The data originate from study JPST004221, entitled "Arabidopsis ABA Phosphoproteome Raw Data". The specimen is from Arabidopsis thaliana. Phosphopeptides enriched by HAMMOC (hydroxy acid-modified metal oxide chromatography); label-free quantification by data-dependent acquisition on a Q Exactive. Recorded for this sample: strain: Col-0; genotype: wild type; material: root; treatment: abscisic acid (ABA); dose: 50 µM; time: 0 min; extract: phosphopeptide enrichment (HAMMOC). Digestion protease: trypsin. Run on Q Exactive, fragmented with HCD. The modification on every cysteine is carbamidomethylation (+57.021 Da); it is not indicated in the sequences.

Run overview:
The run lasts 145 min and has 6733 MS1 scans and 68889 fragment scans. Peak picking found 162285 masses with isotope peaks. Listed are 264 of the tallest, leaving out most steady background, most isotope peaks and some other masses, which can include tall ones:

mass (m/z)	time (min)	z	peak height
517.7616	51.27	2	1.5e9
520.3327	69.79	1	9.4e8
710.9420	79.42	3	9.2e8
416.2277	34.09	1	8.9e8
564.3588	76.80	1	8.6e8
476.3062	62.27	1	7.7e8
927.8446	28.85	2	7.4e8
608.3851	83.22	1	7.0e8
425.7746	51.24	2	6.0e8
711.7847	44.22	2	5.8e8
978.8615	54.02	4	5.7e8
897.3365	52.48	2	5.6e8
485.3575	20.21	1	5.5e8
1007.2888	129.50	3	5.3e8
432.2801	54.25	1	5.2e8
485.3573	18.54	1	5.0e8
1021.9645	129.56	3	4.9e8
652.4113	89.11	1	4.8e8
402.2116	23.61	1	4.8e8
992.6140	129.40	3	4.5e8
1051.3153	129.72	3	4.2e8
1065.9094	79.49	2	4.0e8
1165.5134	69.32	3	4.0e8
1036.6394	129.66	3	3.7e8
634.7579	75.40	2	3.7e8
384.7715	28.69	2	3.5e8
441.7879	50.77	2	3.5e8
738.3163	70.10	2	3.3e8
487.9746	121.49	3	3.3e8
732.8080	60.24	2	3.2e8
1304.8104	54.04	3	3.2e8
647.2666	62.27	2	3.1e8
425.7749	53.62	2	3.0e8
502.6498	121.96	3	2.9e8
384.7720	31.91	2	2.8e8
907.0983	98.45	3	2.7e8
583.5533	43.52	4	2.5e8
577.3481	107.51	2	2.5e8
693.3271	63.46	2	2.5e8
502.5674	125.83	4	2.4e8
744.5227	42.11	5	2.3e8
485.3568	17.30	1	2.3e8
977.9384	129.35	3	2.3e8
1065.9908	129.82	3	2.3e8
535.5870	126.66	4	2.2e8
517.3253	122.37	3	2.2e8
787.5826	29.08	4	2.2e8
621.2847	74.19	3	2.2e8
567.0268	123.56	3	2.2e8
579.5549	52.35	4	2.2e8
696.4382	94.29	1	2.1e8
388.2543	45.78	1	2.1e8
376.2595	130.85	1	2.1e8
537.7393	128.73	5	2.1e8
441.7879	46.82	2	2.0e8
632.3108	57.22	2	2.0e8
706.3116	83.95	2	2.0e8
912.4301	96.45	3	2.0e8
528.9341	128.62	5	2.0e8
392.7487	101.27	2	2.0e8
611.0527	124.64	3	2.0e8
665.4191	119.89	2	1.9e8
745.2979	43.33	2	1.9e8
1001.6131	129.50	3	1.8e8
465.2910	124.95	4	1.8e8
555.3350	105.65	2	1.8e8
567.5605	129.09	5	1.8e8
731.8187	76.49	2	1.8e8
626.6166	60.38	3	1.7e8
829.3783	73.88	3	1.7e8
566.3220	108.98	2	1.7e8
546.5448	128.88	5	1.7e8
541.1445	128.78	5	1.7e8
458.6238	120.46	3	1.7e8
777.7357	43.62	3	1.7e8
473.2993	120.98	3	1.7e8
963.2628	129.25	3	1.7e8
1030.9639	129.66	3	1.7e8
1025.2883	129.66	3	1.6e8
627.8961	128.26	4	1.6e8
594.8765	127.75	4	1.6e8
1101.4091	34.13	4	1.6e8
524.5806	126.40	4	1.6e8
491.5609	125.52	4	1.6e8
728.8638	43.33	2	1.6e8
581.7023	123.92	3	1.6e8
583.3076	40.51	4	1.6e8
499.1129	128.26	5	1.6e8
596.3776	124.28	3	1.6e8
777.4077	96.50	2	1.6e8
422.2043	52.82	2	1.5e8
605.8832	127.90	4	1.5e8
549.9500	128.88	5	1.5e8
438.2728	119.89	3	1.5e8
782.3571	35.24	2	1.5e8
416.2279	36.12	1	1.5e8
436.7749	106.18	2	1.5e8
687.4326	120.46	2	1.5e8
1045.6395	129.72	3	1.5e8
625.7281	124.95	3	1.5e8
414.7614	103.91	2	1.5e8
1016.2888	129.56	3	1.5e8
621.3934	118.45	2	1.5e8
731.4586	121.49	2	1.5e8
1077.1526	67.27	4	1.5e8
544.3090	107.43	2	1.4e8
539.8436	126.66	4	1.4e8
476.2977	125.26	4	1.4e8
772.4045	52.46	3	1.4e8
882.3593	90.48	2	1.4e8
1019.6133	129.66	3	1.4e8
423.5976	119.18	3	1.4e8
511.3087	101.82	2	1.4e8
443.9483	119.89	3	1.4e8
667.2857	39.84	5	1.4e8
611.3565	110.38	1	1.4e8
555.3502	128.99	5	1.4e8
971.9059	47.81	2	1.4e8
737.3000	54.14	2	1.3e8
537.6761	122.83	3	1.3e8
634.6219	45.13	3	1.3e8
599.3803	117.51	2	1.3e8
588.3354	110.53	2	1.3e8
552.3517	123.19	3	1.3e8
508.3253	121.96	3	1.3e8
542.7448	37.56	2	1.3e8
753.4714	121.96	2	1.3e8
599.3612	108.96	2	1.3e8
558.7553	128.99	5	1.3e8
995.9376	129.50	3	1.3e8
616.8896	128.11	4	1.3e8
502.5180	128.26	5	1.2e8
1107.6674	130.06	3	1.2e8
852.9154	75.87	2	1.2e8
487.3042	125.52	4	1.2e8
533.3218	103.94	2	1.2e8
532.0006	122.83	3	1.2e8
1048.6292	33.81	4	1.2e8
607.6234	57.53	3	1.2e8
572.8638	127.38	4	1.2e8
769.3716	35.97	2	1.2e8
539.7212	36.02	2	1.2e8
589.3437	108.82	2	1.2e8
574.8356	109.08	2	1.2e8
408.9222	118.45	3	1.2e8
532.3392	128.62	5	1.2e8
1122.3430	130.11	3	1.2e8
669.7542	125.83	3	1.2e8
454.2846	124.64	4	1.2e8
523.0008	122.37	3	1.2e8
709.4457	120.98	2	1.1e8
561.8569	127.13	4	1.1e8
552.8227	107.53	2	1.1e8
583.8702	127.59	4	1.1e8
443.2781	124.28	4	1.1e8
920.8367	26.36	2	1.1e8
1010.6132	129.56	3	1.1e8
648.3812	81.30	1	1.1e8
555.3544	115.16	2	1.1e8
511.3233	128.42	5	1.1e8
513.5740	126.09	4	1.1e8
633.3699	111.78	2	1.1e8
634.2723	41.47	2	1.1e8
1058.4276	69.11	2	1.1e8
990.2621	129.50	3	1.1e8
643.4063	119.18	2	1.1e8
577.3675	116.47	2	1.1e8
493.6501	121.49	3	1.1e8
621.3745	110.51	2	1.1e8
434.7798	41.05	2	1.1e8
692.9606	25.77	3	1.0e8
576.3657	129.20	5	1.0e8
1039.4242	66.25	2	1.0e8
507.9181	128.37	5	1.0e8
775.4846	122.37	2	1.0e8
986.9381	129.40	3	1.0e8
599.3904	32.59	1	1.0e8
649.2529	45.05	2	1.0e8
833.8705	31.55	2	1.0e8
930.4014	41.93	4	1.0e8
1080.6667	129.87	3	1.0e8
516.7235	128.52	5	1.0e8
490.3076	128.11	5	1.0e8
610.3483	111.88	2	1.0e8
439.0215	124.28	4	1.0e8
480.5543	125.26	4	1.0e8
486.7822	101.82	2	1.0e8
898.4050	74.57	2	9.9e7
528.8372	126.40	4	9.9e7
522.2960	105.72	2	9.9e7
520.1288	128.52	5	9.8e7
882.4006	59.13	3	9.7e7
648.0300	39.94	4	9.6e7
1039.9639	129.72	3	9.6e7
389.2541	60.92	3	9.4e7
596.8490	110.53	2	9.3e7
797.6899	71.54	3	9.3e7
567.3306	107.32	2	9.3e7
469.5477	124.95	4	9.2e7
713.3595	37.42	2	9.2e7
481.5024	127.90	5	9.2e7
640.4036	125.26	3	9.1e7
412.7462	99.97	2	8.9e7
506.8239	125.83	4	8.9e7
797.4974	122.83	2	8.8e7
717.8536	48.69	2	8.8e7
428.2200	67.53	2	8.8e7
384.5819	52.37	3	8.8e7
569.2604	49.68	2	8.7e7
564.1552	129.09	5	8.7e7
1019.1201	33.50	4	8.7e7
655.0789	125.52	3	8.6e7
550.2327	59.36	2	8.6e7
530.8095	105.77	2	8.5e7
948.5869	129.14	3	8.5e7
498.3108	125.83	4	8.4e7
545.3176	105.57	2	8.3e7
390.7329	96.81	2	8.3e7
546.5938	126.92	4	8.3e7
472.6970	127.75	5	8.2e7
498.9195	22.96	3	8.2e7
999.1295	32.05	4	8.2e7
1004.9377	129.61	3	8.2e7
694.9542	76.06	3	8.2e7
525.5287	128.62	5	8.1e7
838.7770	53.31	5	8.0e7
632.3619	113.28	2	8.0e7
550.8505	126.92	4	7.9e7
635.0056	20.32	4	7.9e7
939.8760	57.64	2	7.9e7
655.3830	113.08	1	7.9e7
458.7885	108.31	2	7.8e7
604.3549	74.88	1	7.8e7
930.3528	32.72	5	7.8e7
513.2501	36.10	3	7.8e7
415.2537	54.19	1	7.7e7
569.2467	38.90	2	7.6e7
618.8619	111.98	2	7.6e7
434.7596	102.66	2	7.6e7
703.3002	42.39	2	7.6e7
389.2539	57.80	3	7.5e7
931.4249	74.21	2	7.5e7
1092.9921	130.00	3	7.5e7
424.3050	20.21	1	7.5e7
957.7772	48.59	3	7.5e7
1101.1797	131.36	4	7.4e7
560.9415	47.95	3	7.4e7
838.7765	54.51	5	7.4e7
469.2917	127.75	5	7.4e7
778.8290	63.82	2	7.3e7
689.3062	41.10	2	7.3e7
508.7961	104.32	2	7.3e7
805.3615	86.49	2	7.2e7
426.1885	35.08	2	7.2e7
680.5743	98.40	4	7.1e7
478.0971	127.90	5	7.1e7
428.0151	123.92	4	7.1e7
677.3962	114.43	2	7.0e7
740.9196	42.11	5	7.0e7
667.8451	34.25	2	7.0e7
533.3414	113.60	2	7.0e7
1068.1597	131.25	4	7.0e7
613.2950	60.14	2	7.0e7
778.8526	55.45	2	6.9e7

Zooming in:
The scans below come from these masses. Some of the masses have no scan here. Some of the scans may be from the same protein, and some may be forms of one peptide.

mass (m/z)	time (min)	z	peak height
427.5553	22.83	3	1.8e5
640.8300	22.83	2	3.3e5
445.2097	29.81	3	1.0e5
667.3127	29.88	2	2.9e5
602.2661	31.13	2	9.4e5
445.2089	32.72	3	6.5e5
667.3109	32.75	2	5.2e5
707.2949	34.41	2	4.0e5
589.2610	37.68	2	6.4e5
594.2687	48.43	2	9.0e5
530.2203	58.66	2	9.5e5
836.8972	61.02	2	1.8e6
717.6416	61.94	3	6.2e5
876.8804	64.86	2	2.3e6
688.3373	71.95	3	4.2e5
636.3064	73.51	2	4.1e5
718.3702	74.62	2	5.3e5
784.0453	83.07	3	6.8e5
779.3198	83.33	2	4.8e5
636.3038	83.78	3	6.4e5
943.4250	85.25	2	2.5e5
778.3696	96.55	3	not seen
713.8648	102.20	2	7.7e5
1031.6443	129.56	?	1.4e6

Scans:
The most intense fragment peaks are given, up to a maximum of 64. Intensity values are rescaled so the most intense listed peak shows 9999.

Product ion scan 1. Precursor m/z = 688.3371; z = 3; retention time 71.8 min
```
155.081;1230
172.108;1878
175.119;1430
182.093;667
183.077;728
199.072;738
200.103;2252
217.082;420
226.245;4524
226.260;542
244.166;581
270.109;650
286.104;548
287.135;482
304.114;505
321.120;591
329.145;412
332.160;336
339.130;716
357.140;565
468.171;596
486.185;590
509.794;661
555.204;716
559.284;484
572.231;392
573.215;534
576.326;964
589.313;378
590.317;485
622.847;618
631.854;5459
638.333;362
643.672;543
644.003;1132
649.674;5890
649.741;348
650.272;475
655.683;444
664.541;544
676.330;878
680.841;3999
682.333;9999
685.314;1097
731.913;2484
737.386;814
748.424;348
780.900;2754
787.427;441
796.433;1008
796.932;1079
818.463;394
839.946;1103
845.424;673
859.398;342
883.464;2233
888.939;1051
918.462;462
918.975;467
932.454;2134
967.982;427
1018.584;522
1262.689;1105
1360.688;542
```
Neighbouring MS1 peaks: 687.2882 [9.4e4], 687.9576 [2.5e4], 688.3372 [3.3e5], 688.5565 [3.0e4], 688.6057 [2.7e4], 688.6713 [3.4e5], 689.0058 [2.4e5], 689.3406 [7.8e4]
Sequences that fit:
* QASSESLPFSLNKGS[Phospho]FKR, probability 0.98
Protein: Calcium-dependent lipid-binding family protein (At1g48090, A0A1P8AMQ1)
Ions assigned: 172.11 is a(2), 175.12 is y(1), 182.09 is b(2)-H2O, 183.08 is b(2)-NH3, 199.07 is int. SE-H2O, 200.10 is b(2), 217.08 is int. SE, 270.11 is b(3)-NH3, 286.10 is int. SSE-H2O, 287.14 is b(3), 304.11 is int. SSE, 329.15 is y(5)-NH3^2, 332.16 is int. PFS, 357.14 is b(4)-NH3, 486.19 is b(5)-NH3, 509.79 is y(9)-H3PO4^2, 559.28 is int. PFSLN, 572.23 is b(6)-H2O, 573.22 is b(6)-NH3, 576.33 is y(5)-H3PO4, 631.85 is y(11)-H3PO4^2, 655.68 is parent-H3PO4^3, 680.84 is y(11)^2, 682.33 is parent-H2O^3, 685.31 is b(7)-H2O, 731.91 is y(13)-H3PO4^2, 737.39 is y(12)^2, 780.90 is y(13)^2, 796.43 is y(14)-H3PO4^2, 796.93 is y(14)-H3PO4^2 isotope, 818.46 is y(7)-H3PO4, 839.95 is y(15)-H3PO4^2, 845.42 is y(14)^2, 883.46 is y(16)-H3PO4^2, 888.94 is y(15)^2, 918.98 is y(17)-H3PO4^2, 932.45 is y(16)^2, 967.98 is y(17)^2, 1018.58 is y(9)-H3PO4, 1262.69 is y(11)-H3PO4, 1360.69 is y(11)

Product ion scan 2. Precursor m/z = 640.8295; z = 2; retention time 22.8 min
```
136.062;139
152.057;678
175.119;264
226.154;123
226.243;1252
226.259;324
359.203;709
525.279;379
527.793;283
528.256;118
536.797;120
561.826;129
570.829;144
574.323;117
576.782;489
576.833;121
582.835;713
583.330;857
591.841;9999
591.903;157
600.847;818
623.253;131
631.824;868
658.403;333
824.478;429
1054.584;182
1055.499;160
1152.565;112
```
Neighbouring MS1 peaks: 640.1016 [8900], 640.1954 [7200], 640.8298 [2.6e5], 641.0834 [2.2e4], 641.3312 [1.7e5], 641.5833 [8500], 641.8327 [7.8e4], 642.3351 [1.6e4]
Sequences that fit:
* KPYLRPS[Phospho]PSR, probability 0.99
Protein: Serine/Threonine-kinase, putative (DUF1639) (At4g20300, Q8L603)
Ions assigned: 175.12 is y(1), 226.15 is b(2), 359.20 is y(3), 525.28 is y(5)-H3PO4, 527.79 is y(9)-H3PO4^2, 528.26 is y(8)^2, 576.78 is y(9)^2, 591.84 is parent-H3PO4^2, 623.25 is y(5), 631.82 is parent-H2O^2, 658.40 is b(5), 824.48 is b(7)-H3PO4, 1054.58 is y(9)-H3PO4, 1055.50 is y(8), 1152.57 is y(9)

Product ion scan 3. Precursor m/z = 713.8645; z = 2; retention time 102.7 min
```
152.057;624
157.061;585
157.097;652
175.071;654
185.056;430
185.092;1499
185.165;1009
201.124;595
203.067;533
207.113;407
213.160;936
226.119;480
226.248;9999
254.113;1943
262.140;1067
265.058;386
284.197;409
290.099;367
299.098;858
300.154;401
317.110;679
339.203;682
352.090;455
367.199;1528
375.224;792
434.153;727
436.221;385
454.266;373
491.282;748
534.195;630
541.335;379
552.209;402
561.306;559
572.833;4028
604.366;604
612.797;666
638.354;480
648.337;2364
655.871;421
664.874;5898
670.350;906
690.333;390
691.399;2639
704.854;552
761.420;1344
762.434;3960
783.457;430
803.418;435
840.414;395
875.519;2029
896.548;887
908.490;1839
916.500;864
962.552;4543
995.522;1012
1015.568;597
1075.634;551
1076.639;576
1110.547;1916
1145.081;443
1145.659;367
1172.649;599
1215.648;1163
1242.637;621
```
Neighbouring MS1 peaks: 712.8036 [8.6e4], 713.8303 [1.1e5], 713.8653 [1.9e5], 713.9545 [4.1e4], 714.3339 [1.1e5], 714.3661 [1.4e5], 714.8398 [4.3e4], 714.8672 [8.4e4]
Sequences that fit:
* SPS[Phospho]LSLASLSSGLK, probability 0.99
Protein: Formin-like protein 1 (FH1, Q9SE97)
Ions assigned: 157.06 is int. SS-H2O, 157.10 is a(2), 175.07 is int. SS, 185.09 is b(2), 201.12 is int. LS, 254.11 is b(3)-H3PO4, 265.06 is int. PS[Phospho], 352.09 is b(3), 367.20 is b(4)-H3PO4, 491.28 is y(5), 534.20 is b(5)-H2O, 552.21 is b(5), 572.83 is y(12)-H3PO4^2, 604.37 is y(6), 638.35 is b(7)-H3PO4, 664.87 is parent-H3PO4^2, 670.35 is y(13)^2, 691.40 is y(7), 704.85 is parent-H2O^2, 762.43 is y(8), 875.52 is y(9), 962.55 is y(10), 1075.63 is y(11), 1076.64 is y(11) isotope, 1242.64 is y(12)
Probably mixed in: LVAEVLLDEVAEK (2+), giving 213.16 is b(2), 284.20 is b(3), 690.33 is y(6), 803.42 is y(7), 916.50 is y(8), 1015.57 is y(9), 1215.65 is y(11)

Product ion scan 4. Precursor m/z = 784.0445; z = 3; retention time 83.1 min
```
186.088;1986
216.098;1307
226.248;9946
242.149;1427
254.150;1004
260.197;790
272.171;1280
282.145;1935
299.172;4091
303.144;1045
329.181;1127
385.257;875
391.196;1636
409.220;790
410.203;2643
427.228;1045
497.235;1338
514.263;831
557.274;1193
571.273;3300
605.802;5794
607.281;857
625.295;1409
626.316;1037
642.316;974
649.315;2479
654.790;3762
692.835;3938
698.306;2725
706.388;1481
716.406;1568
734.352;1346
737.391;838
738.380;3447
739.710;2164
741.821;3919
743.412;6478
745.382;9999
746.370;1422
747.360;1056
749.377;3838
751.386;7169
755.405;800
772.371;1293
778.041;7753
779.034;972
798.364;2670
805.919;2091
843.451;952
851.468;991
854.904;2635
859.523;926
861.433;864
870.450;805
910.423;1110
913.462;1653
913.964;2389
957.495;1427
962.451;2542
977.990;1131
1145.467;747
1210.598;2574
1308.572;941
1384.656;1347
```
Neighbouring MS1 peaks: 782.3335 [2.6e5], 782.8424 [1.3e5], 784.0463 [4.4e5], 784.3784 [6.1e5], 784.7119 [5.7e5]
Sequences that fit:
* QGLQSQLLSSPS[Phospho]NSHGGQGFLK, probability 0.50
* QGLQSQLLSSPSNS[Phospho]HGGQGFLK, probability 0.45
Protein: Formin-like protein 1 (FH1, Q9SE97)
Ions assigned (best match): 186.09 is b(2), 216.10 is int. QS, 242.15 is int. LQ, 260.20 is y(2), 282.15 is b(3)-NH3, 299.17 is b(3), 329.18 is int. LQS, 409.22 is b(4)-H2O, 410.20 is b(4)-NH3, 427.23 is b(4), 497.24 is b(5)-NH3, 514.26 is b(5), 557.27 is y(11)-H3PO4^2, 605.80 is y(12)-H3PO4^2, 625.30 is b(6)-NH3, 642.32 is b(6), 649.32 is y(13)-H3PO4^2, 654.79 is y(12)^2, 692.84 is y(14)-H3PO4^2, 698.31 is y(13)^2, 706.39 is y(7), 737.39 is b(7)-H2O, 738.38 is b(7)-NH3, 741.82 is y(14)^2, 749.38 is y(15)-H3PO4^2, 751.39 is parent-H3PO4^3, 755.41 is b(7), 778.04 is parent-H2O^3, 798.36 is y(15)^2, 805.92 is y(16)-H3PO4^2, 843.45 is y(8), 851.47 is b(8)-NH3, 854.90 is y(16)^2, 910.42 is y(17)-NH3^2, 962.45 is y(18)^2, 1210.60 is y(12)-H3PO4, 1308.57 is y(12), 1384.66 is y(14)-H3PO4

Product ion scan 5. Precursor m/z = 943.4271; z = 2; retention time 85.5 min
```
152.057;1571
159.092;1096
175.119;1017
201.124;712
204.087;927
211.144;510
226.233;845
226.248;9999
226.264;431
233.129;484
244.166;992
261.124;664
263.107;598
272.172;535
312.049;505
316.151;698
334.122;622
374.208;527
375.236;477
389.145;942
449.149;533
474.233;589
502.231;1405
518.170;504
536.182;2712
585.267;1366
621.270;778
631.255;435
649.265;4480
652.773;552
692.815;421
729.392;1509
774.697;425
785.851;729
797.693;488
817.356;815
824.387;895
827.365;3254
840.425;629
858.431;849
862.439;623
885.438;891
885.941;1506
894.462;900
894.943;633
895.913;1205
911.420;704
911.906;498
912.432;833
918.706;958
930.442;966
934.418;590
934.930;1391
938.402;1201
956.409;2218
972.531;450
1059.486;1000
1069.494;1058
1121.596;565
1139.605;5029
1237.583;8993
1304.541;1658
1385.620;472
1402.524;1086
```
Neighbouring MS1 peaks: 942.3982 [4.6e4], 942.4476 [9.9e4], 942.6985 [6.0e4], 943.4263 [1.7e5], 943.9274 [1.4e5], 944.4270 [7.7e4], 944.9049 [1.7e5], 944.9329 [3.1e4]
Sequences that fit:
* ISDWM[Oxidation]PAIEPTSS[Phospho]ISR, probability 0.50
* ISDWM[Oxidation]PAIEPTS[Phospho]SISR, probability 0.25
* ISDWM[Oxidation]PAIEPT[Phospho]SSISR, probability 0.15
Protein: Calcium-dependent lipid-binding family protein (At1g48090, A0A1P8AMQ1)
Ions assigned (best match): 159.09 is imm W, 175.12 is y(1), 201.12 is b(2), 316.15 is b(3), 334.12 is int. WM[Oxidation], 375.24 is y(3), 389.15 is int. SDW, 449.15 is int. DWM[Oxidation], 474.23 is a(4), 502.23 is b(4), 536.18 is int. SDWM[Oxidation], 585.27 is b(5)-CH4SO, 621.27 is a(5), 631.26 is b(5)-H2O, 649.27 is b(5), 692.82 is y(12)^2, 729.39 is y(7)-H3PO4, 785.85 is y(13)^2, 817.36 is b(7), 827.37 is y(7), 858.43 is y(8)-H3PO4, 911.42 is parent-CH4SO^2, 912.43 is b(8)-H2O, 930.44 is b(8), 934.42 is parent-H2O^2, 938.40 is y(8)-H2O, 956.41 is y(8), 1059.49 is b(9), 1069.49 is y(9), 1139.61 is y(11)-H3PO4, 1237.58 is y(11)

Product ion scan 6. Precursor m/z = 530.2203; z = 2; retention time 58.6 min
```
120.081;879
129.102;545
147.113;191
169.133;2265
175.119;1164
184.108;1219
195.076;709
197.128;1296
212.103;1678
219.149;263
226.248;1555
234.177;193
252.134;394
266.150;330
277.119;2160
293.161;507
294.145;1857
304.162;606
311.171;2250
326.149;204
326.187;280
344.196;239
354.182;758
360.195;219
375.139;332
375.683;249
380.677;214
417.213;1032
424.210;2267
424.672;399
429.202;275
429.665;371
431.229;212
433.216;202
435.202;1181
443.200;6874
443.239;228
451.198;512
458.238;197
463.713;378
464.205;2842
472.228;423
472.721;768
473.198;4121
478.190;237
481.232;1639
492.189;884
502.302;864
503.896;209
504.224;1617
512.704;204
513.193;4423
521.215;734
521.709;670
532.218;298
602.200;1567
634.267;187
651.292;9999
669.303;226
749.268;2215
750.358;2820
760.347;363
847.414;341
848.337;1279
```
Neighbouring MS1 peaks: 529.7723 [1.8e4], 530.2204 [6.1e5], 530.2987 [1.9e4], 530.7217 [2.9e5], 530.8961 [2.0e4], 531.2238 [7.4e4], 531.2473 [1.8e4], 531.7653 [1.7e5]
Sequences that fit:
* NPVFS[Phospho]MER, probability 0.99
Protein: Calcium-dependent lipid-binding family protein (At1g48090, A0A1P8AMQ1)
Ions assigned: 120.08 is imm F, 169.13 is int. PV-CO, 175.12 is y(1), 184.11 is a(2), 195.08 is b(2)-NH3, 197.13 is int. PV, 212.10 is b(2), 293.16 is b(3)-H2O, 294.15 is b(3)-NH3, 304.16 is y(2), 311.17 is b(3), 326.15 is y(5)-H3PO4^2, 344.20 is int. PVF, 375.14 is y(5)^2, 375.68 is y(6)-H3PO4^2, 424.21 is y(7)-H3PO4^2, 424.67 is y(6)^2, 435.20 is y(3), 458.24 is b(4), 473.20 is y(7)^2, 481.23 is parent-H3PO4^2, 504.22 is y(4)-H3PO4, 521.22 is parent-H2O^2, 521.71 is parent-NH3^2, 602.20 is y(4), 651.29 is y(5)-H3PO4, 749.27 is y(5), 750.36 is y(6)-H3PO4, 847.41 is y(7)-H3PO4, 848.34 is y(6)

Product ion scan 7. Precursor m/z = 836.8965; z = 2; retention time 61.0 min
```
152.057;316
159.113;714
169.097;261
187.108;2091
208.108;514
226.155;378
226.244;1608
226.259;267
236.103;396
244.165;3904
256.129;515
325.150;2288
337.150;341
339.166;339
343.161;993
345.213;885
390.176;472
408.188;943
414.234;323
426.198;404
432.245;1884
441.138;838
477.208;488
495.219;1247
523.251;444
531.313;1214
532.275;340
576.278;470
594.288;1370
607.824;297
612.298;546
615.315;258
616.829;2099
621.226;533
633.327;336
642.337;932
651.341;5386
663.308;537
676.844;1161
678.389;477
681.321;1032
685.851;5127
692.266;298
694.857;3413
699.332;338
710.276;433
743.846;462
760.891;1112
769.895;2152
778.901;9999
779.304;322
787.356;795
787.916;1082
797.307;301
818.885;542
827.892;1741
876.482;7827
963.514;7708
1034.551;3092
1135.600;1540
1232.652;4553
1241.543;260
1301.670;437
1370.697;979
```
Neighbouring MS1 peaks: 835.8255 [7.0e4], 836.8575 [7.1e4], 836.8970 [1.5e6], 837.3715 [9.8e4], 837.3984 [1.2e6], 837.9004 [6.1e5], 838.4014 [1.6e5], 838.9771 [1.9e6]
Sequences that fit:
* VSSS[Phospho]PTASPTFVSTPK, probability 0.95
Protein: Uncharacterized protein At2g33490 (At2g33490, O22799)
Ions assigned: 159.11 is a(2), 169.10 is b(2)-H2O, 187.11 is b(2), 226.16 is y(2)-H2O, 244.17 is y(2), 256.13 is b(3)-H2O, 343.16 is b(4)-H3PO4, 345.21 is y(3), 414.23 is y(4)-H2O, 432.25 is y(4), 441.14 is b(4), 531.31 is y(5), 532.28 is int. PTFVS, 607.82 is y(12)-H2O^2, 612.30 is b(7)-H3PO4, 616.83 is y(12)^2, 621.23 is b(6)-H2O, 633.33 is int. PTFVST, 651.34 is y(13)-H3PO4^2, 692.27 is b(7)-H2O, 694.86 is y(14)-H3PO4^2, 699.33 is b(8)-H3PO4, 710.28 is b(7), 743.85 is y(14)^2, 779.30 is b(8)-H2O, 787.36 is y(15)^2, 797.31 is b(8), 827.89 is parent-H2O^2, 876.48 is y(8), 963.51 is y(9), 1034.55 is y(10), 1135.60 is y(11), 1232.65 is y(12), 1241.54 is b(12), 1301.67 is y(13)-H3PO4

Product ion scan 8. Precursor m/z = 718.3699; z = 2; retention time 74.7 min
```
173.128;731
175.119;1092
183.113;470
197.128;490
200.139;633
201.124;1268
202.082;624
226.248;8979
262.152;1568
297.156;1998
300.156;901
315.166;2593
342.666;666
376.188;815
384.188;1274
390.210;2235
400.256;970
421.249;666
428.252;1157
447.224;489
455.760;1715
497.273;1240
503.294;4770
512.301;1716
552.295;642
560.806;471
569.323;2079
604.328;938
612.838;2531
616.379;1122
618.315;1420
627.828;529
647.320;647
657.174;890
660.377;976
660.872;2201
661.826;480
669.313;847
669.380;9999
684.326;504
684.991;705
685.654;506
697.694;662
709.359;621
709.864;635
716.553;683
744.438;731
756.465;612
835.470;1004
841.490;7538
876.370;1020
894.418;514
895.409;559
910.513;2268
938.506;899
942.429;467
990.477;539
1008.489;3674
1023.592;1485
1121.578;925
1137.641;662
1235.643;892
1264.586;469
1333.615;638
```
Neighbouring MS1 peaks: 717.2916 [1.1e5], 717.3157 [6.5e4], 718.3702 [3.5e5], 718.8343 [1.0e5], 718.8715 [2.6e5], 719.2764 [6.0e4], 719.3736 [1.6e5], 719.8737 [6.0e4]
Sequences that fit:
* ISNIS[Phospho]PQILQSR, probability 0.99
Protein: Formin-like protein 1 (FH1, Q9SE97)
Ions assigned: 173.13 is a(2), 175.12 is y(1), 183.11 is b(2)-H2O, 201.12 is b(2), 202.08 is int. SN, 262.15 is y(2), 297.16 is b(3)-H2O, 315.17 is b(3), 390.21 is y(3), 400.26 is a(4), 421.25 is y(7)^2, 428.25 is b(4), 455.76 is y(8)-H3PO4^2, 497.27 is b(5)-H3PO4, 503.29 is y(4), 512.30 is y(9)-H3PO4^2, 569.32 is y(10)-H3PO4^2, 612.84 is y(11)-H3PO4^2, 616.38 is y(5), 618.32 is y(10)^2, 661.83 is y(11)^2, 669.38 is parent-H3PO4^2, 709.36 is parent-H2O^2, 709.86 is parent-H2O^2 isotope, 744.44 is y(6), 835.47 is b(8)-H3PO4, 841.49 is y(7), 910.51 is y(8)-H3PO4, 990.48 is y(8)-H2O, 1008.49 is y(8), 1023.59 is y(9)-H3PO4, 1121.58 is y(9), 1137.64 is y(10)-H3PO4

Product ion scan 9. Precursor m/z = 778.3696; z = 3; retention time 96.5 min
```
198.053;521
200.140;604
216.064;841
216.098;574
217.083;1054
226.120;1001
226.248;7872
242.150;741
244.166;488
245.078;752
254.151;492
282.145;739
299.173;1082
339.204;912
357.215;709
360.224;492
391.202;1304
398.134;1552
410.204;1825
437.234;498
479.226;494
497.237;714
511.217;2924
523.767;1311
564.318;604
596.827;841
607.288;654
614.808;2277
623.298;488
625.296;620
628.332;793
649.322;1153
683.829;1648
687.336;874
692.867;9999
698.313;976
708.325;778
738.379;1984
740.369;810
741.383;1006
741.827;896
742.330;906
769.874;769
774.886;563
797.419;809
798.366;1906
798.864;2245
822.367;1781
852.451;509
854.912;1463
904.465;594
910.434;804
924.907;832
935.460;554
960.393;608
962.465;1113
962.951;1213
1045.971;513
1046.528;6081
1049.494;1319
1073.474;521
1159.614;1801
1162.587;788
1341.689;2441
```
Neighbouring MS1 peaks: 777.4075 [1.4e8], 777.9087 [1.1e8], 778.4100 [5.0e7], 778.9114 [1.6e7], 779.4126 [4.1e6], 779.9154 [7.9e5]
Sequences that fit:
* [Gln->pyro-Glu]-QGLQSQLLSS[Phospho]PSNSHGGQGFLK, probability 0.85
Protein: Formin-like protein 1 (FH1, Q9SE97)
Ions assigned: 254.15 is a(3), 282.15 is b(3), 299.17 is int. GLQ, 410.20 is b(4), 479.23 is b(5)-H2O, 497.24 is b(5), 607.29 is b(6)-H2O, 614.81 is y(12)^2, 625.30 is b(6), 649.32 is y(13)-H3PO4^2, 698.31 is y(13)^2, 738.38 is b(7), 741.83 is y(14)^2, 742.33 is y(14)^2 isotope, 798.37 is y(15)^2, 798.86 is y(15)^2 isotope, 854.91 is y(16)^2

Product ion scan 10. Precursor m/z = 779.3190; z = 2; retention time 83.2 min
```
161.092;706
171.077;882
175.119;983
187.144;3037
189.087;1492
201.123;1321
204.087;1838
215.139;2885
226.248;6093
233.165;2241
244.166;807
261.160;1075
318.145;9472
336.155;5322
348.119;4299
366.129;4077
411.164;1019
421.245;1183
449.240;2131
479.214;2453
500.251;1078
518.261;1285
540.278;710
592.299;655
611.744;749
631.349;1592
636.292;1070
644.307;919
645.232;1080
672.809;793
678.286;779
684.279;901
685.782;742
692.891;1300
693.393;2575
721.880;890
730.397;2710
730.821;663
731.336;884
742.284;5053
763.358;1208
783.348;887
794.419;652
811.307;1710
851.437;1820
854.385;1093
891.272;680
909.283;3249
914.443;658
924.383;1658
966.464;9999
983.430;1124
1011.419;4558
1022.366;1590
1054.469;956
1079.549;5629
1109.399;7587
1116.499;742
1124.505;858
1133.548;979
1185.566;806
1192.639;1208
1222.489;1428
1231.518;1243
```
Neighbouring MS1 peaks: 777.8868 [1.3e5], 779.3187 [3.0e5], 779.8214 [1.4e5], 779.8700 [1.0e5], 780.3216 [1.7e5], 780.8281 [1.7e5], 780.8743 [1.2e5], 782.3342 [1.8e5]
Sequences that fit:
* STFISIS[Phospho]PSM[Oxidation]S[Phospho]PK, probability 0.98
Protein: Formin-like protein 1 (FH1, Q9SE97)
Ions assigned: 161.09 is a(2), 171.08 is b(2)-H2O, 189.09 is b(2), 201.12 is int. IS, 233.17 is int. FI-CO, 244.17 is y(2), 261.16 is int. FI, 318.15 is b(3)-H2O, 336.16 is b(3), 411.16 is y(3), 421.25 is a(4), 449.24 is b(4), 518.26 is b(5)-H2O, 611.74 is y(10)^2, 631.35 is b(6)-H2O, 636.29 is y(11)-H3PO4^2, 644.31 is y(6)-H3PO4, 645.23 is y(5), 678.29 is y(6)-CH4SO, 742.28 is y(6), 811.31 is y(7)-H3PO4, 891.27 is y(7)-H2O, 909.28 is y(7), 924.38 is y(8)-H3PO4, 1011.42 is y(9)-H3PO4, 1022.37 is y(8), 1109.40 is y(9), 1124.51 is y(10)-H3PO4, 1222.49 is y(10)

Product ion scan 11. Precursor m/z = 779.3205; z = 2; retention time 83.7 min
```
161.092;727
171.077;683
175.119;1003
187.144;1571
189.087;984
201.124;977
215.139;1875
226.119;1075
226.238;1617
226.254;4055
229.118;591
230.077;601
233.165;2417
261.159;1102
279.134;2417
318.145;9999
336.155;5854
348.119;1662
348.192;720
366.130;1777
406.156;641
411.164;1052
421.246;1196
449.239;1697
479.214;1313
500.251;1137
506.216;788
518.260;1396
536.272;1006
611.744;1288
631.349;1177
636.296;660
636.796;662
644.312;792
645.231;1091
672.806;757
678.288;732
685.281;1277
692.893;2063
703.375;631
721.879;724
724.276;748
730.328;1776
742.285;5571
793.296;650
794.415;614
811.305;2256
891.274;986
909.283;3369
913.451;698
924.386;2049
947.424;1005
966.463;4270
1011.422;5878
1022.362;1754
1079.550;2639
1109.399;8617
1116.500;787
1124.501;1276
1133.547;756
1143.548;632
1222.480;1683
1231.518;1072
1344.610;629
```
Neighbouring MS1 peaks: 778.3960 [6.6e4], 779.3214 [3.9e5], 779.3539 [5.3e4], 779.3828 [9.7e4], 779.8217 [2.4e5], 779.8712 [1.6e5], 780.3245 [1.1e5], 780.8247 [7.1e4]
Same precursor as scan 10 and at about the same time. The peaks in common include that scan's y(3), y(5), y(6), y(7), y(8), y(9), y(10) and y(10)^2.
Sequences that fit:
* STFISIS[Phospho]PSM[Oxidation]S[Phospho]PK, probability 0.99
Protein: Formin-like protein 1 (FH1, Q9SE97)
Ions assigned: 161.09 is a(2), 171.08 is b(2)-H2O, 189.09 is b(2), 201.12 is int. IS, 233.17 is int. FI-CO, 261.16 is int. FI, 318.15 is b(3)-H2O, 336.16 is b(3), 348.19 is int. FIS, 406.16 is y(7)-H3PO4^2, 411.16 is y(3), 421.25 is a(4), 449.24 is b(4), 506.22 is y(9)-H3PO4^2, 518.26 is b(5)-H2O, 536.27 is b(5), 611.74 is y(10)^2, 631.35 is b(6)-H2O, 636.30 is y(11)-H3PO4^2, 636.80 is y(11)-H3PO4^2 isotope, 644.31 is y(6)-H3PO4, 645.23 is y(5), 678.29 is y(6)-CH4SO, 685.28 is y(11)^2, 724.28 is y(6)-H2O, 730.33 is parent-H3PO4^2, 742.29 is y(6), 811.31 is y(7)-H3PO4, 891.27 is y(7)-H2O, 909.28 is y(7), 924.39 is y(8)-H3PO4, 1011.42 is y(9)-H3PO4, 1022.36 is y(8), 1109.40 is y(9), 1124.50 is y(10)-H3PO4, 1222.48 is y(10)

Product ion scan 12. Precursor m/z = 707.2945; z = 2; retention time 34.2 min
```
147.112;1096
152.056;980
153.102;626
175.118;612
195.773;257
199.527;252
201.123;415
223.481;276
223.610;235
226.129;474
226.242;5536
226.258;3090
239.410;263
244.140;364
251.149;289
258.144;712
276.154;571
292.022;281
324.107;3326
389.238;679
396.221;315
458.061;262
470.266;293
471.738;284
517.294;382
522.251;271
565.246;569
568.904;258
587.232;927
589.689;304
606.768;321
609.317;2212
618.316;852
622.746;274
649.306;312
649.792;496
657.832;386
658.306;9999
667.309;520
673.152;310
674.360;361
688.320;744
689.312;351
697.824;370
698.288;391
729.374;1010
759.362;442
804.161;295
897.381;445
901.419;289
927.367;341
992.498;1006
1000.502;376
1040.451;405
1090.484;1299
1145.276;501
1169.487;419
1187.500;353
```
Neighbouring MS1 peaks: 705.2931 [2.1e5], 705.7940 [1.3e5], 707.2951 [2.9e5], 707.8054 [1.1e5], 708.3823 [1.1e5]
Sequences that fit:
* RS[Phospho]PPS[Phospho]PDQIEK, probability 0.98
Protein: Serine/Threonine-kinase, putative (DUF1639) (At4g20300, Q8L603)
Ions assigned: 147.11 is y(1), 226.13 is b(2)-H3PO4, 258.14 is y(2)-H2O, 276.15 is y(2), 324.11 is b(2), 389.24 is y(3), 517.29 is y(4), 587.23 is b(5)-H3PO4, 658.31 is parent-H3PO4^2, 698.29 is parent-H2O^2, 729.37 is y(6), 927.37 is b(8)-H3PO4, 992.50 is y(9)-H3PO4, 1040.45 is b(9)-H3PO4, 1090.48 is y(9), 1169.49 is b(10)-H3PO4

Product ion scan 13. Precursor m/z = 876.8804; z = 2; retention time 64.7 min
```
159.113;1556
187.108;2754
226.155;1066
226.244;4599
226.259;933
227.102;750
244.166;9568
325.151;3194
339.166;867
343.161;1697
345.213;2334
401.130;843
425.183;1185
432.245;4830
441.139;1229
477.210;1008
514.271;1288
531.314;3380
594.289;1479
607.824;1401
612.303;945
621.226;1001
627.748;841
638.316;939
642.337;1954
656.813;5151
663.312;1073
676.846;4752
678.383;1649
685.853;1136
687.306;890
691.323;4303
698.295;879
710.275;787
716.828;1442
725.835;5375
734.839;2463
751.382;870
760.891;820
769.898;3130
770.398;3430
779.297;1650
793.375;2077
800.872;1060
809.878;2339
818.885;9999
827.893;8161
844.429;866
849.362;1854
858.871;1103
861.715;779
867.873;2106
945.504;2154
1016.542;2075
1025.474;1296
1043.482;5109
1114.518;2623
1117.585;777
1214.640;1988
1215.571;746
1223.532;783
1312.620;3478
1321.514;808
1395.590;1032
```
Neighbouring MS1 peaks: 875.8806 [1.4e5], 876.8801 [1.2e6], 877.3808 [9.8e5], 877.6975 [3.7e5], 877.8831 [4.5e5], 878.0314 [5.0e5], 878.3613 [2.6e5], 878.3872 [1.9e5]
Against scan 7, the neutral mass is about 79.97 Da heavier. The peaks in common include that scan's b(2), b(4), b(7), y(2), y(3), y(4) and y(5). Shifted by that mass: that scan's b(12) to 1321.51, y(9) to 1043.48, y(10) to 1114.52, y(11) to 1215.57, y(12) to 1312.62.
Sequences that fit:
* VSSS[Phospho]PTAS[Phospho]PTFVSTPK, probability 0.65
* VSSS[Phospho]PTASPT[Phospho]FVSTPK, probability 0.25
Protein: Uncharacterized protein At2g33490 (At2g33490, O22799)
Ions assigned (best match): 159.11 is a(2), 187.11 is b(2), 226.16 is y(2)-H2O, 244.17 is y(2), 343.16 is b(4)-H3PO4, 345.21 is y(3), 432.25 is y(4), 441.14 is b(4), 531.31 is y(5), 607.82 is y(12)-H3PO4^2, 612.30 is b(7)-H3PO4, 621.23 is b(6)-H2O, 656.81 is y(12)^2, 678.38 is y(6), 691.32 is y(13)-H3PO4^2, 710.28 is b(7), 734.84 is y(14)-H3PO4^2, 779.30 is b(8)-H3PO4, 827.89 is parent-H3PO4^2, 867.87 is parent-H2O^2, 945.50 is y(9)-H3PO4, 1016.54 is y(10)-H3PO4, 1025.47 is y(9)-H2O, 1043.48 is y(9), 1114.52 is y(10), 1117.59 is y(11)-H3PO4, 1214.64 is y(12)-H3PO4, 1215.57 is y(11), 1223.53 is b(12)-H3PO4, 1312.62 is y(12), 1321.51 is b(12)

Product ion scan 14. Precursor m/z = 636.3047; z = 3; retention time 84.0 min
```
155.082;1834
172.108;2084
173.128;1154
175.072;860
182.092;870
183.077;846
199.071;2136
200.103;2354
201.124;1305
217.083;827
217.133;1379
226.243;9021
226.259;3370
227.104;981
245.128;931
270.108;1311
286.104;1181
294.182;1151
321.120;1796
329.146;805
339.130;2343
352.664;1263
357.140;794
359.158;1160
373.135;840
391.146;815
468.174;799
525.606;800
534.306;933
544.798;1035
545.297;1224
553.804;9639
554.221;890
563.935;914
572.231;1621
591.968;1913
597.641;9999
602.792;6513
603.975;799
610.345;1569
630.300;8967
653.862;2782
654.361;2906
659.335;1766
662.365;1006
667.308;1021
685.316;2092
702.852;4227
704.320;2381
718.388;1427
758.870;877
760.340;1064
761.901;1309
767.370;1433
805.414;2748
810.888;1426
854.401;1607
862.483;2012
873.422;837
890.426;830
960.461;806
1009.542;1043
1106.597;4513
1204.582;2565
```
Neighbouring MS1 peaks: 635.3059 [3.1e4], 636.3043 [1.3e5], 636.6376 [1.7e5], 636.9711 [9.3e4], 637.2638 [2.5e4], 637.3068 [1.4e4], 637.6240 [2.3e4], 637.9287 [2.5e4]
Compared with scan 1, this peptide measures about 156.10 Da lighter. The peaks in common include scan 1's b(2). Moved by the same mass, divided by the ion's charge: scan 1's y(11) to 1204.58 (y(10) here), y(11)^2 to 602.79 (y(10)^2 here), y(12)^2 to 659.34 (y(11)^2 here), y(13)^2 to 702.85 (y(12)^2 here), y(14)^2 to 767.37 (y(13)^2 here).
Sequences that fit:
* QASSESLPFSLNKGS[Phospho]FK, probability 0.99
Protein: Calcium-dependent lipid-binding family protein (At1g48090, A0A1P8AMQ1)
Ions assigned: 172.11 is a(2), 173.13 is int. SL-CO, 175.07 is int. SS, 182.09 is b(2)-H2O, 183.08 is b(2)-NH3, 199.07 is int. SE-H2O, 200.10 is b(2), 201.12 is int. SL, 217.08 is int. SE, 217.13 is int. PF-CO, 245.13 is int. PF, 270.11 is b(3)-NH3, 294.18 is y(2), 357.14 is b(4)-NH3, 391.15 is int. SSES, 553.80 is y(10)-H3PO4^2, 572.23 is b(6)-H2O, 602.79 is y(10)^2, 610.35 is y(11)-H3PO4^2, 630.30 is parent-H2O^3, 653.86 is y(12)-H3PO4^2, 654.36 is y(12)-H3PO4^2 isotope, 659.34 is y(11)^2, 662.37 is y(6)-H3PO4, 685.32 is b(7)-H2O, 702.85 is y(12)^2, 718.39 is y(13)-H3PO4^2, 760.34 is y(6), 761.90 is y(14)-H3PO4^2, 767.37 is y(13)^2, 805.41 is y(15)-H3PO4^2, 810.89 is y(14)^2, 854.40 is y(15)^2, 862.48 is y(8)-H3PO4, 873.42 is y(7), 960.46 is y(8), 1009.54 is y(9)-H3PO4, 1106.60 is y(10)-H3PO4, 1204.58 is y(10)

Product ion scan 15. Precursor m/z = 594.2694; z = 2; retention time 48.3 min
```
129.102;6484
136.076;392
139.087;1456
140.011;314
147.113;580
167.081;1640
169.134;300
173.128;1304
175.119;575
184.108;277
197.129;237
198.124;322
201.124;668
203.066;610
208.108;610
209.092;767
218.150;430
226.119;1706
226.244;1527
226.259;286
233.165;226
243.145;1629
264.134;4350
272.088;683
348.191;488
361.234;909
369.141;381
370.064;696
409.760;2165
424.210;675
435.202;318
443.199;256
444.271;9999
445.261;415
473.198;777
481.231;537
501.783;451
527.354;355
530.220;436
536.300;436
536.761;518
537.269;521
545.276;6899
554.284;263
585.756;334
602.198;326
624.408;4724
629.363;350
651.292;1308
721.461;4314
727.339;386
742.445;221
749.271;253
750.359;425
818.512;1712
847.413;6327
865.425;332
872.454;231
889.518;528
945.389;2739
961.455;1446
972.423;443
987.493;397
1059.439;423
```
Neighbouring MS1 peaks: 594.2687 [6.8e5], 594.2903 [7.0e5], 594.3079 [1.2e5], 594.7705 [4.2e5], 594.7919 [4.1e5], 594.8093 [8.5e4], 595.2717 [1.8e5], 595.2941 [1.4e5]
Compared with scan 6, the neutral mass is about 128.10 Da heavier. Recurring here: that scan's y(1), y(3), y(4), y(5) and y(7)^2.
Sequences that fit:
* KNPVFS[Phospho]MER, probability 0.99
Protein: Calcium-dependent lipid-binding family protein (At1g48090, A0A1P8AMQ1)
Ions assigned: 175.12 is y(1), 226.12 is b(2)-NH3, 243.15 is b(2), 424.21 is y(7)-H3PO4^2, 435.20 is y(3), 473.20 is y(7)^2, 481.23 is y(8)-H3PO4^2, 530.22 is y(8)^2, 545.28 is parent-H3PO4^2, 585.76 is parent-NH3^2, 602.20 is y(4), 651.29 is y(5)-H3PO4, 749.27 is y(5), 750.36 is y(6)-H3PO4, 847.41 is y(7)-H3PO4, 945.39 is y(7), 961.46 is y(8)-H3PO4, 1059.44 is y(8)

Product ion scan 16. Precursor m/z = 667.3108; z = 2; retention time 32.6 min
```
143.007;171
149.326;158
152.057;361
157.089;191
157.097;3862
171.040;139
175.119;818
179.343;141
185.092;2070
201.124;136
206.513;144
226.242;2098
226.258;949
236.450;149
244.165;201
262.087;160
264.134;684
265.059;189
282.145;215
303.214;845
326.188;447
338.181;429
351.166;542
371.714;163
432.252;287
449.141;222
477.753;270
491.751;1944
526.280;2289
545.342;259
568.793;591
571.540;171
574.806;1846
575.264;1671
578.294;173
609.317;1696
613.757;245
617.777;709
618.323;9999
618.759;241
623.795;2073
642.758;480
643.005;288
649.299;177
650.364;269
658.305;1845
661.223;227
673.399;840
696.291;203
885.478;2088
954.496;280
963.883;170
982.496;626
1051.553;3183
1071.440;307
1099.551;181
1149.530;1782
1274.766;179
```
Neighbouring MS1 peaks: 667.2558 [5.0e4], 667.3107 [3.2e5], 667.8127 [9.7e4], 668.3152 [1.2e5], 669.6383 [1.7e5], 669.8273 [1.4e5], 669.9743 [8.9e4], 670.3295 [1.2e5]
Sequences that fit:
* SPPS[Phospho]PDQIEKR, probability 0.99
Protein: Serine/Threonine-kinase, putative (DUF1639) (At4g20300, Q8L603)
Ions assigned: 157.10 is a(2), 175.12 is y(1), 185.09 is b(2), 264.13 is b(3)-H2O, 265.06 is int. PS[Phospho], 282.15 is b(3), 303.21 is y(2), 351.17 is b(4)-H3PO4, 432.25 is y(3), 449.14 is b(4), 477.75 is y(8)-H3PO4^2, 526.28 is y(9)-H3PO4^2, 545.34 is y(4), 574.81 is y(10)-H3PO4^2, 575.26 is y(9)^2, 618.32 is parent-H3PO4^2, 623.80 is y(10)^2, 658.31 is parent-H2O^2, 661.22 is b(6), 673.40 is y(5), 885.48 is y(7), 954.50 is y(8)-H3PO4, 1051.55 is y(9)-H3PO4, 1149.53 is y(9)

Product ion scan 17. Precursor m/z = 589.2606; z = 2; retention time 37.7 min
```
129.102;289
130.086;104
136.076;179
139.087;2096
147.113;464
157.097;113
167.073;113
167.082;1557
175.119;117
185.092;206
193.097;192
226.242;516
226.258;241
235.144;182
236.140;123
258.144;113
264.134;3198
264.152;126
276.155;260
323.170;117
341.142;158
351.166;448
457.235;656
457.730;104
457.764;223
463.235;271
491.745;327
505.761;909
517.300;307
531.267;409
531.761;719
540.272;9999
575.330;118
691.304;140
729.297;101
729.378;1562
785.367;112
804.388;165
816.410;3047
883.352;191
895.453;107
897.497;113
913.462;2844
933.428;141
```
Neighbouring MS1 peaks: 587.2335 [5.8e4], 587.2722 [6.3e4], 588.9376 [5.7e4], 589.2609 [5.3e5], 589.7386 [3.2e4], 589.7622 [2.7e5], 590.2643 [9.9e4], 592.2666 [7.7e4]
Compared with scan 16, this peptide measures about 156.10 Da lighter. Moved by the same mass: scan 16's y(2) to 147.11 (y(1) here), y(3) to 276.16 (y(2) here), y(5) to 517.30 (y(4) here), y(7) to 729.38 (y(6) here).
Sequences that fit:
* S[Phospho]PPSPDQIEK, probability 0.99
Protein: Serine/Threonine-kinase, putative (DUF1639) (At4g20300, Q8L603)
Ions assigned: 129.10 is y(1)-H2O, 130.09 is y(1)-NH3, 147.11 is y(1), 157.10 is int. PS-CO, 167.08 is b(2)-H3PO4, 185.09 is int. PS, 258.14 is y(2)-H2O, 264.13 is b(3)-H3PO4, 276.16 is y(2), 351.17 is b(4)-H3PO4, 457.24 is y(8)^2, 505.76 is y(9)^2, 517.30 is y(4), 540.27 is parent-H3PO4^2, 691.30 is b(7)-H3PO4, 729.38 is y(6), 804.39 is b(8)-H3PO4, 816.41 is y(7), 895.45 is y(8)-H2O, 913.46 is y(8), 933.43 is b(9)-H3PO4

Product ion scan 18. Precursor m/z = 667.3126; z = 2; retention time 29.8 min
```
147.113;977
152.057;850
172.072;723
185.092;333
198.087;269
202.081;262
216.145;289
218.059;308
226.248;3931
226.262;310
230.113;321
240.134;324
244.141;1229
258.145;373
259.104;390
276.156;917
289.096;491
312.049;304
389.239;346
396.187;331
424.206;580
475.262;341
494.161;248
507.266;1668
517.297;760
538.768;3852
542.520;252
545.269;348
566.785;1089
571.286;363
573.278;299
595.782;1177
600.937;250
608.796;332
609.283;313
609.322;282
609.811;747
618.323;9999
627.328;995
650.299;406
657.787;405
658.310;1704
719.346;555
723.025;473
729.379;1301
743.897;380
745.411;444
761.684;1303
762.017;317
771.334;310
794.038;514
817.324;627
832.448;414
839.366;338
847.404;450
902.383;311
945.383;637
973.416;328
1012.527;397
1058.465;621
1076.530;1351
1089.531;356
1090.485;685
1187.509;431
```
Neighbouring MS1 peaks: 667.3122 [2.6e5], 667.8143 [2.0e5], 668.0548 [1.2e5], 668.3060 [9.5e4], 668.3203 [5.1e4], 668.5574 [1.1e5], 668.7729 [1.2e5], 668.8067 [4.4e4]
Relative to scan 12, this peptide measures about 79.96 Da lighter. The peaks in common include that scan's y(1), y(2), y(3), y(4), y(6) and y(9). Moved by the same mass: that scan's b(2) to 244.14.
Sequences that fit:
* RSPPS[Phospho]PDQIEK, probability 0.99
Protein: Serine/Threonine-kinase, putative (DUF1639) (At4g20300, Q8L603)
Ions assigned: 147.11 is y(1), 185.09 is int. SP, 216.15 is a(2), 244.14 is b(2), 258.15 is y(2)-H2O, 276.16 is y(2), 389.24 is y(3), 424.21 is b(8)-H3PO4^2, 507.27 is b(5)-H3PO4, 517.30 is y(4), 545.27 is b(10)-H3PO4^2, 618.32 is parent-H3PO4^2, 658.31 is parent-H2O^2, 719.35 is b(7)-H3PO4, 729.38 is y(6), 817.32 is b(7), 847.40 is b(8)-H3PO4, 945.38 is b(8), 1058.47 is b(9), 1089.53 is b(10)-H3PO4, 1090.49 is y(9), 1187.51 is b(10)

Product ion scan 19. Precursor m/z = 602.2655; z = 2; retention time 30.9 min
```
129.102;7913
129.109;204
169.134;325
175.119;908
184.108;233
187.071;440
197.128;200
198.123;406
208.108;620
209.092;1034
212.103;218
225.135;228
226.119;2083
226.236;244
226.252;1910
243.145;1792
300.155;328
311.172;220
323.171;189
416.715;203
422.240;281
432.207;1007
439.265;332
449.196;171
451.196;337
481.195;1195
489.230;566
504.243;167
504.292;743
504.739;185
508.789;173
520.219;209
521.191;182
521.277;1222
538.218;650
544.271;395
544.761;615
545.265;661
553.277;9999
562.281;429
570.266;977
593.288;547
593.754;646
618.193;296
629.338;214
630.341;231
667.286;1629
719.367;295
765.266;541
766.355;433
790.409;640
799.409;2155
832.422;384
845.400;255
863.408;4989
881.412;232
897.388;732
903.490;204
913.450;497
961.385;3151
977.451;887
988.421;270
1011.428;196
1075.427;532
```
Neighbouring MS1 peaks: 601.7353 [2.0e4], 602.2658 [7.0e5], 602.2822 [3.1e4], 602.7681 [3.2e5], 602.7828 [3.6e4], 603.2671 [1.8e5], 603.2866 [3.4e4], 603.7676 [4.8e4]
Compared with scan 15, the neutral mass is about 15.99 Da heavier. Shared peaks include scan 15's b(2) and y(1). Shifted by that mass, divided by the ion's charge: scan 15's y(3) to 451.20, y(4) to 618.19, y(5) to 765.27, y(7) to 961.39, y(7)^2 to 481.20.
Sequences that fit:
* KNPVFS[Phospho]M[Oxidation]ER, probability 0.99
Protein: Calcium-dependent lipid-binding family protein (At1g48090, A0A1P8AMQ1)
Ions assigned: 169.13 is int. PV-CO, 175.12 is y(1), 184.11 is int. NP-CO, 197.13 is int. PV, 212.10 is int. NP, 225.14 is b(2)-H2O, 226.12 is b(2)-NH3, 243.15 is b(2), 311.17 is int. NPV, 323.17 is b(3)-NH3, 422.24 is b(4)-NH3, 432.21 is y(7)-H3PO4^2, 439.27 is b(4), 449.20 is y(7)-CH4SO^2, 451.20 is y(3), 481.20 is y(7)^2, 489.23 is y(8)-H3PO4^2, 520.22 is y(4)-H3PO4, 538.22 is y(8)^2, 553.28 is parent-H3PO4^2, 570.27 is parent-CH4SO^2, 593.75 is parent-NH3^2, 618.19 is y(4), 667.29 is y(5)-H3PO4, 765.27 is y(5), 766.36 is y(6)-H3PO4, 863.41 is y(7)-H3PO4, 897.39 is y(7)-CH4SO, 961.39 is y(7), 977.45 is y(8)-H3PO4, 1011.43 is y(8)-CH4SO, 1075.43 is y(8)

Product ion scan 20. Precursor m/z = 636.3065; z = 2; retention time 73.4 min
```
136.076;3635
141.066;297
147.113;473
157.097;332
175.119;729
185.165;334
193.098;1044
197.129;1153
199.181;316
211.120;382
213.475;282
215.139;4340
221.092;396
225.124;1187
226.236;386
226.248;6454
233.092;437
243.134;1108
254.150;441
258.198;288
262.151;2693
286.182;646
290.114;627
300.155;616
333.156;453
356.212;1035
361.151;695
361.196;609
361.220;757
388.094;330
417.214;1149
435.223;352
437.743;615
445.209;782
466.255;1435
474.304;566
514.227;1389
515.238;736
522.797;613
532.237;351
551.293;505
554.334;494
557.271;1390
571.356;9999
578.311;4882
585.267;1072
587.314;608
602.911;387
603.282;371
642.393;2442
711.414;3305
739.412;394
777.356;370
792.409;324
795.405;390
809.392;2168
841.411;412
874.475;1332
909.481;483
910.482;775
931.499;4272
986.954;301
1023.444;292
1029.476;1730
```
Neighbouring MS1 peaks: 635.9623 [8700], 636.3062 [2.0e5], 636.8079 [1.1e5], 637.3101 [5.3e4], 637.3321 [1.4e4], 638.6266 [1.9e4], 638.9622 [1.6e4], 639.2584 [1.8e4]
Sequences that fit:
* ELGYS[Phospho]APLVSR, probability 0.99
Protein: Uncharacterized protein At2g33490 (At2g33490, O22799)
Ions assigned: 136.08 is imm Y, 175.12 is y(1), 193.10 is int. GY-CO, 215.14 is a(2), 221.09 is int. GY, 225.12 is b(2)-H2O, 243.13 is b(2), 262.15 is y(2), 286.18 is y(5)^2, 300.16 is b(3), 356.21 is y(7)-H3PO4^2, 361.22 is y(3), 388.09 is int. GYS[Phospho], 437.74 is y(8)-H3PO4^2, 445.21 is b(4)-H2O, 466.26 is y(9)-H3PO4^2, 474.30 is y(4), 515.24 is y(9)^2, 522.80 is y(10)-H3PO4^2, 532.24 is b(5)-H3PO4, 554.33 is y(5)-NH3, 571.36 is y(5), 587.31 is parent-H3PO4^2, 603.28 is b(6)-H3PO4, 642.39 is y(6), 711.41 is y(7)-H3PO4, 809.39 is y(7), 874.48 is y(8)-H3PO4, 931.50 is y(9)-H3PO4, 1029.48 is y(9)

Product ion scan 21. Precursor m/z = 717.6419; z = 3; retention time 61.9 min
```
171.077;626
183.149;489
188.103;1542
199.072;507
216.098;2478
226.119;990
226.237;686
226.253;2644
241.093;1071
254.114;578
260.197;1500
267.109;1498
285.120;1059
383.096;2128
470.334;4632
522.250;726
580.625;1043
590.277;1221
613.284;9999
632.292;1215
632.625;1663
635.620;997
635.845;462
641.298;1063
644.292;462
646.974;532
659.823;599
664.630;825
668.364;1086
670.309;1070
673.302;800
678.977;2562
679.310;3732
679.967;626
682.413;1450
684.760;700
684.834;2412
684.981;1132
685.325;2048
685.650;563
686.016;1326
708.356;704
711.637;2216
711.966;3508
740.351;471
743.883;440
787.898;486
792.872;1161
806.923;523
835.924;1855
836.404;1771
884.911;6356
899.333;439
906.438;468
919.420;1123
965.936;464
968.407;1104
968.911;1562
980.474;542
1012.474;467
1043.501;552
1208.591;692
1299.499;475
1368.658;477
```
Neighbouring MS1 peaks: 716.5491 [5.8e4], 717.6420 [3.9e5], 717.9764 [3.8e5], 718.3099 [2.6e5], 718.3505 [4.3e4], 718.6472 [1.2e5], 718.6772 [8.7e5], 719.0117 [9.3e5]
Sequences that fit:
* NTS[Phospho]PSSEPVEHGS[Phospho]PDPILK, probability 0.99
Protein: Protein HUA2-LIKE 1 (HULK1, Q9LEY4)
Ions assigned: 188.10 is a(2), 199.07 is b(2)-NH3, 216.10 is b(2), 260.20 is y(2), 267.11 is int. EH, 285.12 is b(3)-H3PO4, 383.10 is b(3), 470.33 is y(4), 522.25 is y(9)^2, 590.28 is y(16)^3, 635.85 is y(12)-H3PO4^2, 682.41 is y(6), 684.83 is y(12)^2, 684.98 is parent-H3PO4^3, 711.64 is parent-H2O^3, 711.97 is parent-NH3^3, 740.35 is y(13)-H2O^2, 743.88 is y(14)-H3PO4^2, 792.87 is y(14)^2, 835.92 is y(16)-H3PO4^2, 884.91 is y(16)^2, 906.44 is y(8), 919.42 is y(17)-H3PO4^2, 968.41 is y(17)^2, 968.91 is y(17)^2 isotope, 1043.50 is y(9), 1368.66 is y(12)

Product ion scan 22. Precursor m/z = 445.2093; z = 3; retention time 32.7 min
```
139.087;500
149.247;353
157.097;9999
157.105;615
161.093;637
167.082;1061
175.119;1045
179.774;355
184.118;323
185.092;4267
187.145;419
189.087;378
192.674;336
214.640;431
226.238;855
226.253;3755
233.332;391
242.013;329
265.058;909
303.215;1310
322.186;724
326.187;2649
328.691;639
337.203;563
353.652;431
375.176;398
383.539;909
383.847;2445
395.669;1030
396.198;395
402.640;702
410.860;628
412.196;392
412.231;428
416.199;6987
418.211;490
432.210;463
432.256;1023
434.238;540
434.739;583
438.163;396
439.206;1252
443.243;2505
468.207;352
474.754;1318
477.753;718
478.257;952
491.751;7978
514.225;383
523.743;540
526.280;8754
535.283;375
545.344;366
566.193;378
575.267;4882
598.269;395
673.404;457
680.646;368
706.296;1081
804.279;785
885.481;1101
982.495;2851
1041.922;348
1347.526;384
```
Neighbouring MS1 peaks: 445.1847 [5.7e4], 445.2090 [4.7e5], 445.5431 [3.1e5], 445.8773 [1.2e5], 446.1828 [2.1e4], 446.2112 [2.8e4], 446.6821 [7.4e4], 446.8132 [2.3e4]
The same neutral mass as scan 16, at another charge and at about the same time. Recurring here: that scan's b(2), y(1), y(2), y(3), y(4), y(5), y(7) and y(9)^2.
Sequences that fit:
* SPPS[Phospho]PDQIEKR, probability 0.99
Protein: Serine/Threonine-kinase, putative (DUF1639) (At4g20300, Q8L603)
Ions assigned: 157.10 is a(2), 167.08 is b(2)-H2O, 175.12 is y(1), 185.09 is b(2), 265.06 is int. PS[Phospho], 303.22 is y(2), 328.69 is y(5)-NH3^2, 337.20 is y(5)^2, 383.85 is y(9)^3, 416.20 is y(10)^3, 432.26 is y(3), 434.24 is y(7)-H2O^2, 434.74 is y(7)-H2O^2 isotope, 439.21 is parent-H2O^3, 443.24 is y(7)^2, 477.75 is y(8)-H3PO4^2, 526.28 is y(9)-H3PO4^2, 545.34 is y(4), 575.27 is y(9)^2, 673.40 is y(5), 885.48 is y(7)

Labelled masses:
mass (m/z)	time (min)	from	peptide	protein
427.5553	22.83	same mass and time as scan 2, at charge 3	KPYLRPS[Phospho]PSR	Serine/Threonine-kinase, putative (DUF1639) (Q8L603)
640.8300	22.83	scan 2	KPYLRPS[Phospho]PSR	Serine/Threonine-kinase, putative (DUF1639) (Q8L603)
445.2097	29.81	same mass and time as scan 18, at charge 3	RSPPS[Phospho]PDQIEK	Serine/Threonine-kinase, putative (DUF1639) (Q8L603)
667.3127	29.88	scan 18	RSPPS[Phospho]PDQIEK	Serine/Threonine-kinase, putative (DUF1639) (Q8L603)
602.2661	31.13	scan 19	KNPVFS[Phospho]M[Oxidation]ER	Calcium-dependent lipid-binding family protein (A0A1P8AMQ1)
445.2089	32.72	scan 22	SPPS[Phospho]PDQIEKR	Serine/Threonine-kinase, putative (DUF1639) (Q8L603)
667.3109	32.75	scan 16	SPPS[Phospho]PDQIEKR	Serine/Threonine-kinase, putative (DUF1639) (Q8L603)
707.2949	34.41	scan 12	RS[Phospho]PPS[Phospho]PDQIEK	Serine/Threonine-kinase, putative (DUF1639) (Q8L603)
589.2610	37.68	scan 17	S[Phospho]PPSPDQIEK	Serine/Threonine-kinase, putative (DUF1639) (Q8L603)
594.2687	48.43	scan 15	KNPVFS[Phospho]MER	Calcium-dependent lipid-binding family protein (A0A1P8AMQ1)
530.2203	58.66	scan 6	NPVFS[Phospho]MER	Calcium-dependent lipid-binding family protein (A0A1P8AMQ1)
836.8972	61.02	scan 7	VSSS[Phospho]PTASPTFVSTPK	At2g33490
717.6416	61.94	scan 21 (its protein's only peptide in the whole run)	NTS[Phospho]PSSEPVEHGS[Phospho]PDPILK	HULK1 (rests on one peptide)
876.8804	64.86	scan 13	VSSS[Phospho]PTAS[Phospho]PTFVSTPK (site uncertain)	At2g33490
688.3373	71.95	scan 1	QASSESLPFSLNKGS[Phospho]FKR	Calcium-dependent lipid-binding family protein (A0A1P8AMQ1)
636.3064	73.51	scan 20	ELGYS[Phospho]APLVSR	At2g33490
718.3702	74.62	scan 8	ISNIS[Phospho]PQILQSR	FH1
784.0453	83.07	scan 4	QGLQSQLLSSPS[Phospho]NSHGGQGFLK (site uncertain)	FH1
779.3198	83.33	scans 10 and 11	STFISIS[Phospho]PSM[Oxidation]S[Phospho]PK	FH1
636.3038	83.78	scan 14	QASSESLPFSLNKGS[Phospho]FK	Calcium-dependent lipid-binding family protein (A0A1P8AMQ1)
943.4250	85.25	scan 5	ISDWM[Oxidation]PAIEPTSS[Phospho]ISR (site uncertain)	Calcium-dependent lipid-binding family protein (A0A1P8AMQ1)
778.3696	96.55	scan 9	[Gln->pyro-Glu]-QGLQSQLLSS[Phospho]PSNSHGGQGFLK	FH1
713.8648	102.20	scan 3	SPS[Phospho]LSLASLSSGLK	FH1
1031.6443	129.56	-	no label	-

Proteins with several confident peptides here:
- Scans 1, 5, 6, 14, 15 and 19: 5 peptides of Calcium-dependent lipid-binding family protein (At1g48090, A0A1P8AMQ1). These scans cover residues 1695-1712, 3232-3240 and 3550-3565 of its 4173 residues.
- Scans 2, 12, 16, 17, 18 and 22: 4 peptides of Serine/Threonine-kinase, putative (DUF1639) (At4g20300, Q8L603). These scans cover residues 20-29 and 210-221 of its 352 residues.
- Scans 3, 4, 8, 9, 10 and 11: 4 peptides of Formin-like protein 1 (FH1, Q9SE97). These scans cover residues 297-309, 334-347, 431-452 and 513-524 of its 1051 residues.
- Scans 7, 13 and 20: 2 peptides of Uncharacterized protein At2g33490 (At2g33490, O22799). These scans cover residues 491-506 and 527-537 of its 623 residues.